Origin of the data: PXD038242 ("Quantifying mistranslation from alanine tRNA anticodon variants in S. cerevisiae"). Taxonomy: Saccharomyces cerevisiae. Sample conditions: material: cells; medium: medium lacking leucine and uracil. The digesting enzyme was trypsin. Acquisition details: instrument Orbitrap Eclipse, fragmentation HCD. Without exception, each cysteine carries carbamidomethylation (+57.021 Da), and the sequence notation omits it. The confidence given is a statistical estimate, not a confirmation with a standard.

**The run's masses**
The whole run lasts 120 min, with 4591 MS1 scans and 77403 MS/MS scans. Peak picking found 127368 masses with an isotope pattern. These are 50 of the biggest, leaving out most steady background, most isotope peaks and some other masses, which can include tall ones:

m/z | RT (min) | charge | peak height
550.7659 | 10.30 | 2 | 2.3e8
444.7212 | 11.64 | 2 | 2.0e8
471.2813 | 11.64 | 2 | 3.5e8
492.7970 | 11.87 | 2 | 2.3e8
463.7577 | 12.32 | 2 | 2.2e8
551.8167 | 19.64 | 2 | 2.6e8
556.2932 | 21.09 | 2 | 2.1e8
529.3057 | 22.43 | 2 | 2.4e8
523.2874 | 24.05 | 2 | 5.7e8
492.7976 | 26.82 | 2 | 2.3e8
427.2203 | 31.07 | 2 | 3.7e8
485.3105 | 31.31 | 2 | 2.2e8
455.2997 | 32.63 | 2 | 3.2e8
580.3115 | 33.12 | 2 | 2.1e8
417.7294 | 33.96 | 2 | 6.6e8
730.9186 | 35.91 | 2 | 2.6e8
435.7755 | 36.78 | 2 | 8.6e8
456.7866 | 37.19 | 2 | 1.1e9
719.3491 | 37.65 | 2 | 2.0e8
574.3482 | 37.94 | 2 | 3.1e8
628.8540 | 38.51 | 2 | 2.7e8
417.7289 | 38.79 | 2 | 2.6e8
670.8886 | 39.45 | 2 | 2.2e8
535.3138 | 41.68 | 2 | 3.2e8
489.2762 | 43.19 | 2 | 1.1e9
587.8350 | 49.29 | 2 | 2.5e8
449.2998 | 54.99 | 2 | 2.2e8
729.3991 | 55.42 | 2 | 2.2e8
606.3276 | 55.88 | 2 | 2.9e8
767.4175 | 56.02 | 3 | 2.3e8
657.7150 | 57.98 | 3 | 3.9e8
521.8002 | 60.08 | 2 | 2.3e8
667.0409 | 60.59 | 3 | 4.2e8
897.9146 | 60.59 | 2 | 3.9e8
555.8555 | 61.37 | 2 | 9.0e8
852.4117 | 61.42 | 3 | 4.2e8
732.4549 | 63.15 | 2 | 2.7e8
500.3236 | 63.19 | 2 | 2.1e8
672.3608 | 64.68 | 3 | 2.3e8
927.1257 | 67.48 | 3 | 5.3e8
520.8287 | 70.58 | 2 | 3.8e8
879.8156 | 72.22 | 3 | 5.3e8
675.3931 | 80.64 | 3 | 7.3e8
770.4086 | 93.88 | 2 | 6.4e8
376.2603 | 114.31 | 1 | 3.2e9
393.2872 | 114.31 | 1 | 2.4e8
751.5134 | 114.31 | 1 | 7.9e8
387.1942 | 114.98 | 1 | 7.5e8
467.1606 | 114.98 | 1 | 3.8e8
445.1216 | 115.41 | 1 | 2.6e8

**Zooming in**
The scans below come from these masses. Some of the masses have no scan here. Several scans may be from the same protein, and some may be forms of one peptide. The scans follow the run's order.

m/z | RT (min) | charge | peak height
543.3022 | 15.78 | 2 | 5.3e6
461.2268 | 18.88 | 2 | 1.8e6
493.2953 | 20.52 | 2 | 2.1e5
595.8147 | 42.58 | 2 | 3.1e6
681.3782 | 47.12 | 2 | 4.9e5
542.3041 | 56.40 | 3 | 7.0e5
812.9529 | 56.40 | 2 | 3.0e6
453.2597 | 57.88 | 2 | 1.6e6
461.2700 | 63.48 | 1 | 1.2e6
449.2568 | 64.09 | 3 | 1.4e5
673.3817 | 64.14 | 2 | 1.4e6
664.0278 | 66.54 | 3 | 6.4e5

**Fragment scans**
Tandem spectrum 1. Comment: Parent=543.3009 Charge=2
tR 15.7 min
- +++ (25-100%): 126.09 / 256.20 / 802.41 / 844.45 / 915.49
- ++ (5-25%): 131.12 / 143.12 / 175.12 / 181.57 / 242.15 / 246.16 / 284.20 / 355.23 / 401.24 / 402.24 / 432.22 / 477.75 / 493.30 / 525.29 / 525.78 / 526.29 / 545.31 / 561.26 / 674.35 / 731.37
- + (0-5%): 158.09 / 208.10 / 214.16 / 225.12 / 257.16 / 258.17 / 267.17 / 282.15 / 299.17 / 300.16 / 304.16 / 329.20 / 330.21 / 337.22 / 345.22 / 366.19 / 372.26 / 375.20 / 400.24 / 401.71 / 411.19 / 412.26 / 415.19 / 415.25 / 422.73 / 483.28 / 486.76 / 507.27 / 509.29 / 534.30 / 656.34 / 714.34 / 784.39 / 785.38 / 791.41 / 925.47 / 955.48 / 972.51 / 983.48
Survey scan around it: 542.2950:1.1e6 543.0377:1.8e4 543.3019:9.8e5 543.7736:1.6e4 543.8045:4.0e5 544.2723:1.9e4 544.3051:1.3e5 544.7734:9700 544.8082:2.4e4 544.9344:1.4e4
Assigned peaks:
m/z 175.12: y1 +R
m/z 304.16: y2 +E
m/z 432.22: y3 +Q
m/z 561.26: y4 +E
m/z 731.37: y5 +K[+42.0106]
m/z 366.19: y5^2+
m/z 802.41: y6 +A
m/z 401.71: y6^2+
m/z 915.49: y7 +L
m/z 284.20: b2 +K[+42.0106]L
m/z 355.23: b3 +A
m/z 158.09: y1-NH3
m/z 415.19: y3-NH3
m/z 714.34: y5-NH3
m/z 784.39: y6-H2O
m/z 785.38: y6-NH3
m/z 267.17: b2-NH3
m/z 337.22: b3-H2O
m/z 143.12: a1
m/z 256.20: a2
m/z 534.30: precursor-H2O^2+
m/z 214.16: AK[+42.0106]-CO internal
m/z 242.15: AK[+42.0106] internal
m/z 282.15: K[+42.0106]E-H2O internal
m/z 300.16: K[+42.0106]E internal
m/z 126.09: imm K(ac)-NH3
Potential peptides:
1. K[+42.0106]LAK[+42.0106]EQER	good
Source protein: Ribosome biogenesis protein RLP24 (RLP24, Q07915)

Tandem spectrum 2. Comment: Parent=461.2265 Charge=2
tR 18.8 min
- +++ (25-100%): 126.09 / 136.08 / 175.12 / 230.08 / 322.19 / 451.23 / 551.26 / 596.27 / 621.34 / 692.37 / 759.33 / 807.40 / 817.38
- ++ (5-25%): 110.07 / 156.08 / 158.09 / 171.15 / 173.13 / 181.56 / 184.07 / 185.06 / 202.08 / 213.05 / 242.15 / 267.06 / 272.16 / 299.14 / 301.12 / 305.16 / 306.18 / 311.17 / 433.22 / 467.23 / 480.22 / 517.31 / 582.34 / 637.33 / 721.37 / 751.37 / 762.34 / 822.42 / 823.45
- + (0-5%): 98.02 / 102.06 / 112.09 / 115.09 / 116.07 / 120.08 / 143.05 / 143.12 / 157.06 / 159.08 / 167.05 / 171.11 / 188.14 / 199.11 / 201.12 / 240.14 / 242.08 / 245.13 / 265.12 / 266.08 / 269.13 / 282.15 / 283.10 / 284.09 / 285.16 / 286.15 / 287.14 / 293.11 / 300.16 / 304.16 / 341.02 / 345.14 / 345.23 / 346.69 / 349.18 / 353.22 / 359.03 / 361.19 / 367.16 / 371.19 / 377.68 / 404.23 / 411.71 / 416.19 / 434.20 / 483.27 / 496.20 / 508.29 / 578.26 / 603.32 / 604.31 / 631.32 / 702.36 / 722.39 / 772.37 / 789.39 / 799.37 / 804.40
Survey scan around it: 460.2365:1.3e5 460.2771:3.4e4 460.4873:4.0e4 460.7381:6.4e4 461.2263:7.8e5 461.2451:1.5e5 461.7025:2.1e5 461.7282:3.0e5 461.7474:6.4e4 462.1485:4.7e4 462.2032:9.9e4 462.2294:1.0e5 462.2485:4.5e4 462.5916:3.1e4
Assigned peaks:
m/z 175.12: y1 +R
m/z 322.19: y2 +F
m/z 451.23: y3 +E
m/z 621.34: y4 +K[+42.0106]
m/z 311.17: y4^2+
m/z 692.37: y5 +A
m/z 346.69: y5^2+
m/z 807.40: y6 +D
m/z 230.08: b2 +ND
m/z 301.12: b3 +A
m/z 158.09: y1-NH3
m/z 305.16: y2-NH3
m/z 433.22: y3-H2O
m/z 434.20: y3-NH3
m/z 603.32: y4-H2O
m/z 604.31: y4-NH3
m/z 789.39: y6-H2O
m/z 213.05: b2-NH3
m/z 283.10: b3-H2O
m/z 284.09: b3-NH3
m/z 202.08: a2
m/z 242.15: AK[+42.0106] internal
m/z 272.16: K[+42.0106]E-CO internal
m/z 282.15: K[+42.0106]E-H2O internal
m/z 300.16: K[+42.0106]E internal
m/z 371.19: AK[+42.0106]E internal
m/z 102.06: imm E
m/z 112.09: imm R-NH3
m/z 120.08: imm F
m/z 126.09: imm K(ac)-NH3
m/z 143.12: imm K(ac)
Potential peptides:
1. NDAK[+42.0106]EFR	firm
Source protein: Ribosome biogenesis protein RLP24 (RLP24, Q07915)

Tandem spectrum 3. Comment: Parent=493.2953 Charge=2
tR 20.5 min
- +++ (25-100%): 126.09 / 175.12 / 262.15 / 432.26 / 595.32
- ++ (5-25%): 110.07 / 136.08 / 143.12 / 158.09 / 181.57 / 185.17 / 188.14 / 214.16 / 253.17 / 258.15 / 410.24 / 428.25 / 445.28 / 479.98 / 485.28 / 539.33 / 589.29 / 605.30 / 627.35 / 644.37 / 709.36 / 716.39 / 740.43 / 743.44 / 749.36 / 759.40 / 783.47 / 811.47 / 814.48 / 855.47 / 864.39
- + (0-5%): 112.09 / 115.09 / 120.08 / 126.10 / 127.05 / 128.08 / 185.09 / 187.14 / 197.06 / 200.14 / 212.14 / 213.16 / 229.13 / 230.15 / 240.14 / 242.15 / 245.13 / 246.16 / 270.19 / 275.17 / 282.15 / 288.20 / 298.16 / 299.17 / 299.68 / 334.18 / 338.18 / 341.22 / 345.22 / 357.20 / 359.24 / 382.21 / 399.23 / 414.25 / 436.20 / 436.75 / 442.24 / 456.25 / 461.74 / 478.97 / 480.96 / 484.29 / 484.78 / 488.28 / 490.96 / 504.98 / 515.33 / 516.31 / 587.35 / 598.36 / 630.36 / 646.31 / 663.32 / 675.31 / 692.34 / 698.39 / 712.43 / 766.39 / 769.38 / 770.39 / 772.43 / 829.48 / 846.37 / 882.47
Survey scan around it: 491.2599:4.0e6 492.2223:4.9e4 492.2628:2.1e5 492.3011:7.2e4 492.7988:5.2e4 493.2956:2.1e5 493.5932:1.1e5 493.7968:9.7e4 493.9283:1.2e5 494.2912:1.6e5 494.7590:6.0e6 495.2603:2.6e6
Assigned peaks:
m/z 175.12: y1 +R
m/z 246.16: y2 +A
m/z 359.24: y3 +I
m/z 488.28: y4 +E
m/z 587.35: y5 +V
m/z 716.39: y6 +E
m/z 436.75: y7^2+ +R
m/z 270.19: b2 +IR
m/z 399.23: b3 +E
m/z 627.35: b5 +VE
m/z 740.43: b6 +I
m/z 811.47: b7 +A
m/z 158.09: y1-NH3
m/z 229.13: y2-NH3
m/z 698.39: y6-H2O
m/z 855.47: y7-NH3
m/z 253.17: b2-NH3
m/z 382.21: b3-NH3
m/z 712.43: a6
m/z 783.47: a7
m/z 484.29: precursor-H2O^2+
m/z 484.78: precursor-NH3^2+
m/z 112.09: imm R-NH3
Potential peptides:
1. IREVEIAR	firm
Source protein: Ribosome biogenesis protein RLP24 (RLP24, Q07915)

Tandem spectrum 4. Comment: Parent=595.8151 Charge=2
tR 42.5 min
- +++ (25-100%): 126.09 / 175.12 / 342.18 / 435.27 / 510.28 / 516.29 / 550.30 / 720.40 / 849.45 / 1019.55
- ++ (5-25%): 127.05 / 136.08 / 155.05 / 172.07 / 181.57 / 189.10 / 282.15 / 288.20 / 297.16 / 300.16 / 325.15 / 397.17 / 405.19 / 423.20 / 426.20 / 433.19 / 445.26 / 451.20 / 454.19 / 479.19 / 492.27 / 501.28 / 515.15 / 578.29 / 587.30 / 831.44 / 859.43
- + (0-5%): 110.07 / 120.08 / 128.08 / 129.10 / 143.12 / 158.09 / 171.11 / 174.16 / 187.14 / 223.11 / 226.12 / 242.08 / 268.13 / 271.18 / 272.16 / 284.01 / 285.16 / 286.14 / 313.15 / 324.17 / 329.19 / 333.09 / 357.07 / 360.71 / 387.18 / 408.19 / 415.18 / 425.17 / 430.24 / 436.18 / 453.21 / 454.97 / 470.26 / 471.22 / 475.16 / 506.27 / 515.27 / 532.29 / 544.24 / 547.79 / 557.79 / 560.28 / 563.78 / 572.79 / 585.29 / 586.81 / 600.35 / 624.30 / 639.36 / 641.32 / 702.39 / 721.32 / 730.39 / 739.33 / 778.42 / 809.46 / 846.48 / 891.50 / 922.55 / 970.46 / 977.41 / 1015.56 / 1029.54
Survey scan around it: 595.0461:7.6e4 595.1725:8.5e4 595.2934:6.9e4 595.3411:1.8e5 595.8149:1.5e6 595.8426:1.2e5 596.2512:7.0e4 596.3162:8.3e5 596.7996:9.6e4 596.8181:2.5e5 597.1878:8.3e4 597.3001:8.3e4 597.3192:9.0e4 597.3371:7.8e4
Assigned peaks:
m/z 175.12: y1 +R
m/z 288.20: y2 +L
m/z 435.27: y3 +F
m/z 550.30: y4 +D
m/z 720.40: y5 +K[+42.0106]
m/z 360.71: y5^2+
m/z 849.45: y6 +E
m/z 1019.55: y7 +K[+42.0106]
m/z 510.28: y7^2+
m/z 172.07: b2 +GN
m/z 342.18: b3 +K[+42.0106]
m/z 471.22: b4 +E
m/z 641.32: b5 +K[+42.0106]
m/z 158.09: y1-NH3
m/z 271.18: y2-NH3
m/z 532.29: y4-H2O
m/z 702.39: y5-H2O
m/z 831.44: y6-H2O
m/z 501.28: y7-H2O^2+
m/z 155.05: b2-NH3
m/z 324.17: b3-H2O
m/z 325.15: b3-NH3
m/z 453.21: b4-H2O
m/z 454.19: b4-NH3
m/z 624.30: b5-NH3
m/z 739.33: b6-NH3
m/z 586.81: precursor-H2O^2+
m/z 587.30: precursor-NH3^2+
m/z 272.16: K[+42.0106]E-CO internal
m/z 282.15: K[+42.0106]E-H2O internal
m/z 285.16: NK[+42.0106] internal
m/z 286.14: K[+42.0106]D internal
m/z 300.16: K[+42.0106]E internal
m/z 470.26: K[+42.0106]EK[+42.0106] internal
m/z 585.29: K[+42.0106]EK[+42.0106]D internal
m/z 120.08: imm F
m/z 126.09: imm K(ac)-NH3
m/z 143.12: imm K(ac)
Potential peptides:
1. GNK[+42.0106]EK[+42.0106]DFLR	good
Source protein: Ribosome biogenesis protein RLP24 (RLP24, Q07915)

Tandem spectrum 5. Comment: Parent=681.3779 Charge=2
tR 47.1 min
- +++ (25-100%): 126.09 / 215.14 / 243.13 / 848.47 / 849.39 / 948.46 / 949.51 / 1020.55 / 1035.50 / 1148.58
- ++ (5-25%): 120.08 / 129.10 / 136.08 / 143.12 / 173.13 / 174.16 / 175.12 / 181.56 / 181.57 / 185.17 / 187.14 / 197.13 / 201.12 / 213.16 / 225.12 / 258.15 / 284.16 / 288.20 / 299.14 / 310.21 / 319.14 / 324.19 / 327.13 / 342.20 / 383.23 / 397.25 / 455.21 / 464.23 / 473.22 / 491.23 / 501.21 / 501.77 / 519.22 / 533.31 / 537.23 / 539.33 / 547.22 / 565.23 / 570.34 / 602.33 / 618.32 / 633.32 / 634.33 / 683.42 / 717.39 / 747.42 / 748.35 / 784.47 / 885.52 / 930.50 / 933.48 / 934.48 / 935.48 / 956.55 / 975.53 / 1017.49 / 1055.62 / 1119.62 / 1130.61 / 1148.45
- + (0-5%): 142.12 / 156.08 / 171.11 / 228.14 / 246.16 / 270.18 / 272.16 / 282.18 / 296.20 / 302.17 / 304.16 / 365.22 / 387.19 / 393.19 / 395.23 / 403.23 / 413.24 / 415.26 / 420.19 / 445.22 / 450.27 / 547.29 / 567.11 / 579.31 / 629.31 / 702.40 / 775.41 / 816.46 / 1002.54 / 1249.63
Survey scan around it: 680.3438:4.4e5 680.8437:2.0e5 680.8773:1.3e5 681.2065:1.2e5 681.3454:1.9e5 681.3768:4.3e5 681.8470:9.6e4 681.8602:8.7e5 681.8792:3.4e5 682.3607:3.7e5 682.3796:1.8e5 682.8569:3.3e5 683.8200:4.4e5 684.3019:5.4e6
Assigned peaks:
m/z 175.12: y1 +R
m/z 246.16: y2 +A
m/z 393.19: y3 +M[+15.9949]
m/z 464.23: y4 +A
m/z 634.33: y5 +K[+42.0106]
m/z 747.42: y6 +L
m/z 848.47: y7 +T
m/z 949.51: y8 +T
m/z 1020.55: y9 +A
m/z 1119.62: y10 +V
m/z 243.13: b2 +EL
m/z 342.20: b3 +V
m/z 413.24: b4 +A
m/z 570.34: y5-CH4SO
m/z 683.42: y6-CH4SO
m/z 784.47: y7-CH4SO
m/z 885.52: y8-CH4SO
m/z 956.55: y9-CH4SO
m/z 1002.54: y9-H2O
m/z 501.77: y9-H2O^2+
m/z 1055.62: y10-CH4SO
m/z 225.12: b2-H2O
m/z 324.19: b3-H2O
m/z 395.23: b4-H2O
m/z 215.14: a2
m/z 272.16: VAT internal
m/z 126.09: imm K(ac)-NH3
m/z 143.12: imm K(ac)
Potential peptides:
1. ELVATTLK[+42.0106]AM[+15.9949]AR	firm
Source protein: Ribosome biogenesis protein RLP24 (RLP24, Q07915)
Probably mixed in: LTISVTDTEVER [z=2] - y2 304.16, y3 403.23, b4 415.26, y5 633.32, y6 748.35, y7 849.39, y8 948.46, y9 1035.50, y10 1148.58, y11 1249.63

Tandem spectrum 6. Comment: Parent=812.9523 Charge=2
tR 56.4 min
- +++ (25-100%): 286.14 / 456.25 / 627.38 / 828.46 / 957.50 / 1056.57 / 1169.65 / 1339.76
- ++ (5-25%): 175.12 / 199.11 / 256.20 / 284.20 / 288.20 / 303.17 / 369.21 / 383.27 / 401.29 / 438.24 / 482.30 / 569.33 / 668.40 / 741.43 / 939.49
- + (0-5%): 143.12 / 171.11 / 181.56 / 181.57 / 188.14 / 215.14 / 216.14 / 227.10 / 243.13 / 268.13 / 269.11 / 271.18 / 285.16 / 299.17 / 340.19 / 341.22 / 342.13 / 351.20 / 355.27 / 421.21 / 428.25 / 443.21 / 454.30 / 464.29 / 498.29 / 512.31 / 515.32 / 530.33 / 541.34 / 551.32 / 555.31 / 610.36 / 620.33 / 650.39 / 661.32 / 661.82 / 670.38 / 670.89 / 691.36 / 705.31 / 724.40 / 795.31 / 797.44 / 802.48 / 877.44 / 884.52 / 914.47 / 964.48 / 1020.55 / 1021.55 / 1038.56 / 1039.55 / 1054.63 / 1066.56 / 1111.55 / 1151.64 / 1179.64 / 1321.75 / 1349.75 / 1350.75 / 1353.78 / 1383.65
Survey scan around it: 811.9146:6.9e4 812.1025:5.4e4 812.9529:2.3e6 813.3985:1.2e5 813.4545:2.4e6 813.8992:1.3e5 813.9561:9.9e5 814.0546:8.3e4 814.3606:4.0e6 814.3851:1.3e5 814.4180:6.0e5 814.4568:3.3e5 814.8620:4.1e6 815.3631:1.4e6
Assigned peaks:
m/z 175.12: y1 +R
m/z 288.20: y2 +L
m/z 401.29: y3 +L
m/z 530.33: y4 +E
m/z 627.38: y5 +P
m/z 741.43: y6 +N
m/z 828.46: y7 +S
m/z 957.50: y8 +E
m/z 1056.57: y9 +V
m/z 1169.65: y10 +L
m/z 1339.76: y11 +K[+42.0106]
m/z 670.38: y11^2+
m/z 286.14: b2 +DK[+42.0106]
m/z 456.25: b3 +K[+42.0106]
m/z 569.33: b4 +L
m/z 668.40: b5 +V
m/z 797.44: b6 +E
m/z 271.18: y2-NH3
m/z 610.36: y5-NH3
m/z 724.40: y6-NH3
m/z 939.49: y8-H2O
m/z 1038.56: y9-H2O
m/z 1039.55: y9-NH3
m/z 1151.64: y10-H2O
m/z 1321.75: y11-H2O
m/z 268.13: b2-H2O
m/z 269.11: b2-NH3
m/z 438.24: b3-H2O
m/z 551.32: b4-H2O
m/z 650.39: b5-H2O
m/z 428.25: a3
m/z 541.34: a4
m/z 199.11: PE-CO internal
m/z 215.14: EL-CO internal
m/z 227.10: PE internal
m/z 243.13: EL internal
m/z 256.20: K[+42.0106]L-CO internal
m/z 284.20: K[+42.0106]L internal
m/z 340.19: PEL internal
m/z 341.22: K[+42.0106]K[+42.0106] internal
m/z 383.27: K[+42.0106]LV internal
m/z 454.30: K[+42.0106]K[+42.0106]L internal
m/z 512.31: K[+42.0106]LVE internal
m/z 143.12: imm K(ac)
m/z 670.89: y11^2+ iso1
Potential peptides:
1. DK[+42.0106]K[+42.0106]LVESNPELLR	good
Source protein: Ribosome biogenesis protein RLP24 (RLP24, Q07915)

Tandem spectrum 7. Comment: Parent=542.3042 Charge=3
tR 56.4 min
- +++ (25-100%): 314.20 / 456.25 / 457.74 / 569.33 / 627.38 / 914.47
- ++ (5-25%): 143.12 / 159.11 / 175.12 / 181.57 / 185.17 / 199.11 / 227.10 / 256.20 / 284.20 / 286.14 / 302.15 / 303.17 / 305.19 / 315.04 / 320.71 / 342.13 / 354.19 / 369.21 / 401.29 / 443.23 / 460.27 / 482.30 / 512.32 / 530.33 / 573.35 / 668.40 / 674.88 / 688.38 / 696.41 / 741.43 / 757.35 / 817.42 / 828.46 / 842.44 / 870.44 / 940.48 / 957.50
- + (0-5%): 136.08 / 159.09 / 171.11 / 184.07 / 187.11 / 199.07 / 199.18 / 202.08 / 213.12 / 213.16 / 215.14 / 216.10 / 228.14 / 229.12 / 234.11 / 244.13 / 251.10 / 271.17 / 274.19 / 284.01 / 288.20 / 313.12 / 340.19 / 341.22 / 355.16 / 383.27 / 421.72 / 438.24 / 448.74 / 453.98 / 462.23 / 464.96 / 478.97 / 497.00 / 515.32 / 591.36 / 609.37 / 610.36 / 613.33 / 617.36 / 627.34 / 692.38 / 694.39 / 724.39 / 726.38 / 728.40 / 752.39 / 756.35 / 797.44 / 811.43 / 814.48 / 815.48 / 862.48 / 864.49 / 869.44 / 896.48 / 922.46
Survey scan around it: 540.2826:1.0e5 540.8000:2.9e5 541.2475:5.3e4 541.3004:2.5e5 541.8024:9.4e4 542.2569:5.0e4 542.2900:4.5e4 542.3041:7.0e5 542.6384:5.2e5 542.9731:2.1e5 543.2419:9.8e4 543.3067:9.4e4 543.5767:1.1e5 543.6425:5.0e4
Same neutral mass as scan 6, in a different charge state and at about the same time. Shared peaks include scan 6's y1, y2, y3, y4, y5, y6, y7 and y8.
Assigned peaks:
m/z 175.12: y1 +R
m/z 288.20: y2 +L
m/z 401.29: y3 +L
m/z 530.33: y4 +E
m/z 627.38: y5 +P
m/z 314.20: y5^2+
m/z 741.43: y6 +N
m/z 828.46: y7 +S
m/z 957.50: y8 +E
m/z 286.14: b2 +DK[+42.0106]
m/z 456.25: b3 +K[+42.0106]
m/z 569.33: b4 +L
m/z 668.40: b5 +V
m/z 797.44: b6 +E
m/z 512.32: y4-H2O
m/z 609.37: y5-H2O
m/z 610.36: y5-NH3
m/z 305.19: y5-H2O^2+
m/z 811.43: y7-NH3
m/z 940.48: y8-NH3
m/z 438.24: b3-H2O
m/z 184.07: SN-H2O internal
m/z 185.17: LV-CO internal
m/z 199.11: PE-CO internal
m/z 202.08: SN internal
m/z 213.16: LV internal
m/z 227.10: PE internal
m/z 229.12: VE internal
m/z 256.20: K[+42.0106]L-CO internal
m/z 284.20: K[+42.0106]L internal
m/z 340.19: PEL internal
m/z 341.22: K[+42.0106]K[+42.0106] internal
m/z 383.27: K[+42.0106]LV internal
m/z 143.12: imm K(ac)
Potential peptides:
1. DK[+42.0106]K[+42.0106]LVESNPELLR	good
Source protein: Ribosome biogenesis protein RLP24 (RLP24, Q07915)

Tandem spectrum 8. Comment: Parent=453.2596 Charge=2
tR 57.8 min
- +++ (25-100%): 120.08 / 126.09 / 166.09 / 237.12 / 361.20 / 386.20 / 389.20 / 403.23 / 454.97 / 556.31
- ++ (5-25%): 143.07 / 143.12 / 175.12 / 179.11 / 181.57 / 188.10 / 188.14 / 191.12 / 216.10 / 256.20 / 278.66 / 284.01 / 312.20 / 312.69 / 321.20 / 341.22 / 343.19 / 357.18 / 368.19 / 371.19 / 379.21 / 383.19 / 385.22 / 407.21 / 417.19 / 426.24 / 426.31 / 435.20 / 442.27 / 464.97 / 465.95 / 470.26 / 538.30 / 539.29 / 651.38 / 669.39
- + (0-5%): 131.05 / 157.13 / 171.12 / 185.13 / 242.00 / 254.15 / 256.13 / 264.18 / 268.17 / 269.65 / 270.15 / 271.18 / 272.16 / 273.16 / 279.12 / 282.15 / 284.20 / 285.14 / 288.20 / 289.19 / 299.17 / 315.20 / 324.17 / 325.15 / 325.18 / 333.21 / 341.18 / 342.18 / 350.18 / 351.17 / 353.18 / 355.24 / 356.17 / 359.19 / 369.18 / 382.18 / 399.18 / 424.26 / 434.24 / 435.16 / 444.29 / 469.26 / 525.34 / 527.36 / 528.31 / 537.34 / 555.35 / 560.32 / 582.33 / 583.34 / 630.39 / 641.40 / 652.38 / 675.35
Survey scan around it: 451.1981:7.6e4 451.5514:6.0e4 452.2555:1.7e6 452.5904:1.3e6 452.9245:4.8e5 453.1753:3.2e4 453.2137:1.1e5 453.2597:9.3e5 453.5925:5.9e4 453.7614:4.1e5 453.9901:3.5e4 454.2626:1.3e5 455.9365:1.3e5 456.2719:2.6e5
Assigned peaks:
m/z 166.09: y1 +F
m/z 237.12: y2 +A
m/z 216.10: b2 +NT
m/z 386.20: b3 +K[+42.0106]
m/z 556.31: b4 +K[+42.0106]
m/z 278.66: b4^2+
m/z 669.39: b5 +I
m/z 368.19: b3-H2O
m/z 369.18: b3-NH3
m/z 538.30: b4-H2O
m/z 539.29: b4-NH3
m/z 269.65: b4-H2O^2+
m/z 270.15: b4-NH3^2+
m/z 651.38: b5-H2O
m/z 188.10: a2
m/z 528.31: a4
m/z 641.40: a5
m/z 355.24: K[+42.0106]IA internal
m/z 424.26: TK[+42.0106]K[+42.0106]-H2O internal
m/z 442.27: TK[+42.0106]K[+42.0106] internal
m/z 525.34: K[+42.0106]K[+42.0106]IA internal
m/z 555.35: TK[+42.0106]K[+42.0106]I internal
m/z 120.08: imm F
m/z 126.09: imm K(ac)-NH3
m/z 143.12: imm K(ac)
Potential peptides:
1. NTK[+42.0106]K[+42.0106]IAF	good
Source protein: Ribosome biogenesis protein RLP24 (RLP24, Q07915)

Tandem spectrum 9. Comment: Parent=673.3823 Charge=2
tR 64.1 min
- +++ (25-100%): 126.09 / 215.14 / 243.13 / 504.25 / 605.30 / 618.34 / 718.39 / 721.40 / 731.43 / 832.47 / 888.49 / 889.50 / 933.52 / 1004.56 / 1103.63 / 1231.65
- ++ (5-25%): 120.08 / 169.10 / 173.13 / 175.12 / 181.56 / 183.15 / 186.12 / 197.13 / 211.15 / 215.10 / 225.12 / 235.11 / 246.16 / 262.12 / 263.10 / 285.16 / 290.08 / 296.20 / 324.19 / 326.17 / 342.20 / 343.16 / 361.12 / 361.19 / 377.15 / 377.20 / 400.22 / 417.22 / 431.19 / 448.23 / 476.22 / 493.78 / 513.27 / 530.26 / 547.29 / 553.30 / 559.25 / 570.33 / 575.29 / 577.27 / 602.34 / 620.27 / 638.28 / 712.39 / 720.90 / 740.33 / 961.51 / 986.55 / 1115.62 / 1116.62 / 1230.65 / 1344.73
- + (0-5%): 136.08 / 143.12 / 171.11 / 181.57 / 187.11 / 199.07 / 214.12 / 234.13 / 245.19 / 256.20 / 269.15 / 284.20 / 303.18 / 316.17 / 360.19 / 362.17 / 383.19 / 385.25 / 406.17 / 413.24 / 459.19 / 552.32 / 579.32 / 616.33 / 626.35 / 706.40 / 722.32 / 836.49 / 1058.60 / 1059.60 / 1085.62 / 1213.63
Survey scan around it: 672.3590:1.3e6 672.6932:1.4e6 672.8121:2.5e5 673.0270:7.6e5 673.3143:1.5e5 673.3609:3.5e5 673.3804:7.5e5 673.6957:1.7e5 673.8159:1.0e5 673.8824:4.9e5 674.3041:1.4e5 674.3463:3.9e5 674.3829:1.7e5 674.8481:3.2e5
Compared with scan 5, this peptide measures about 15.99 Da lighter. Recurring here: scan 5's b2, b3, b4, y1 and y2. Shifted by that mass: scan 5's y3 to 377.20, y4 to 448.23, y5 to 618.34, y6 to 731.43, y7 to 832.47.
Assigned peaks:
m/z 175.12: y1 +R
m/z 246.16: y2 +A
m/z 377.20: y3 +M
m/z 448.23: y4 +A
m/z 618.34: y5 +K[+42.0106]
m/z 731.43: y6 +L
m/z 832.47: y7 +T
m/z 933.52: y8 +T
m/z 1004.56: y9 +A
m/z 1103.63: y10 +V
m/z 552.32: y10^2+
m/z 243.13: b2 +EL
m/z 342.20: b3 +V
m/z 413.24: b4 +A
m/z 986.55: y9-H2O
m/z 493.78: y9-H2O^2+
m/z 1085.62: y10-H2O
m/z 225.12: b2-H2O
m/z 324.19: b3-H2O
m/z 215.14: a2
m/z 385.25: a4
m/z 284.20: LVA internal
m/z 126.09: imm K(ac)-NH3
m/z 143.12: imm K(ac)
Potential peptides:
1. ELVATTLK[+42.0106]AMAR	firm
Source protein: Ribosome biogenesis protein RLP24 (RLP24, Q07915)

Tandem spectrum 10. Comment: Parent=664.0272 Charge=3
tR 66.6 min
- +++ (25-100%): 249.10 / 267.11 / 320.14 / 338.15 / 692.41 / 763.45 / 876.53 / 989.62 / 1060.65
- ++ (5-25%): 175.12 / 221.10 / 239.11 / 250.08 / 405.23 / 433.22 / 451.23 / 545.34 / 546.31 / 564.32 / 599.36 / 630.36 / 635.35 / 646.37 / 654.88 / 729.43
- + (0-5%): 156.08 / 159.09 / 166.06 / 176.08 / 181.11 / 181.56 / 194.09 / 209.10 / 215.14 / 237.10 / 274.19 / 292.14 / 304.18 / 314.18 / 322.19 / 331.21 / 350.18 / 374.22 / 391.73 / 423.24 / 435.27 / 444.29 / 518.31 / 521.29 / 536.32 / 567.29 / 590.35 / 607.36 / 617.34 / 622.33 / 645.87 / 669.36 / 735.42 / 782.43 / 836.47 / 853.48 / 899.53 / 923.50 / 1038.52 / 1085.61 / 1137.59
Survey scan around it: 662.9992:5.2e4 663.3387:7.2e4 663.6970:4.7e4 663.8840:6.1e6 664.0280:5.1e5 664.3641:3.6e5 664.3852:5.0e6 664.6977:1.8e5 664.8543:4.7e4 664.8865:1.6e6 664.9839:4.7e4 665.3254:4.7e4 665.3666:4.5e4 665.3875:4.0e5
Assigned peaks:
m/z 175.12: y1 +R
m/z 374.22: y3 +AQ
m/z 521.29: y4 +F
m/z 622.33: y5 +T
m/z 735.42: y6 +L
m/z 836.47: y7 +T
m/z 923.50: y8 +S
m/z 1038.52: y9 +D
m/z 1137.59: y10 +V
m/z 669.36: b6
m/z 391.73: b7^2+ +L
m/z 853.48: b8 +A
Potential peptides:
1. K[+42.0106]AAGK[+42.0106]ELAVDSTLTFAQR	speculative
Source protein: Ribosome biogenesis protein RLP24 (RLP24, Q07915), if the peptide is right

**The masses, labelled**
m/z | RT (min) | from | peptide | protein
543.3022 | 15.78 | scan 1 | K[+42.0106]LAK[+42.0106]EQER | RLP24
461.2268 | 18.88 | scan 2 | NDAK[+42.0106]EFR | RLP24
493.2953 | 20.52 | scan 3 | IREVEIAR | RLP24
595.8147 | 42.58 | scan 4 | GNK[+42.0106]EK[+42.0106]DFLR | RLP24
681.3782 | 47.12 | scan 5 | ELVATTLK[+42.0106]AM[+15.9949]AR | RLP24
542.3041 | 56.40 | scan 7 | DK[+42.0106]K[+42.0106]LVESNPELLR | RLP24
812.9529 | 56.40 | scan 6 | DK[+42.0106]K[+42.0106]LVESNPELLR | RLP24
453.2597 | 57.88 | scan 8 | NTK[+42.0106]K[+42.0106]IAF | RLP24
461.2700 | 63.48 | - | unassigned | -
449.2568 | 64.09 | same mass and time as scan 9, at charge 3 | ELVATTLK[+42.0106]AMAR | RLP24
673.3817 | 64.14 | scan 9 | ELVATTLK[+42.0106]AMAR | RLP24
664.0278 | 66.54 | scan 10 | K[+42.0106]AAGK[+42.0106]ELAVDSTLTFAQR (only a guess) | RLP24, if the peptide is right

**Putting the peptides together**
- Scans 1, 2, 3, 4, 5, 6, 7, 8 and 9: 7 peptides of Ribosome biogenesis protein RLP24 (RLP24, Q07915). These scans cover residues 24-30, 84-95, 114-151 and 193-199 of its 199 residues. Scan 10 may belong here too.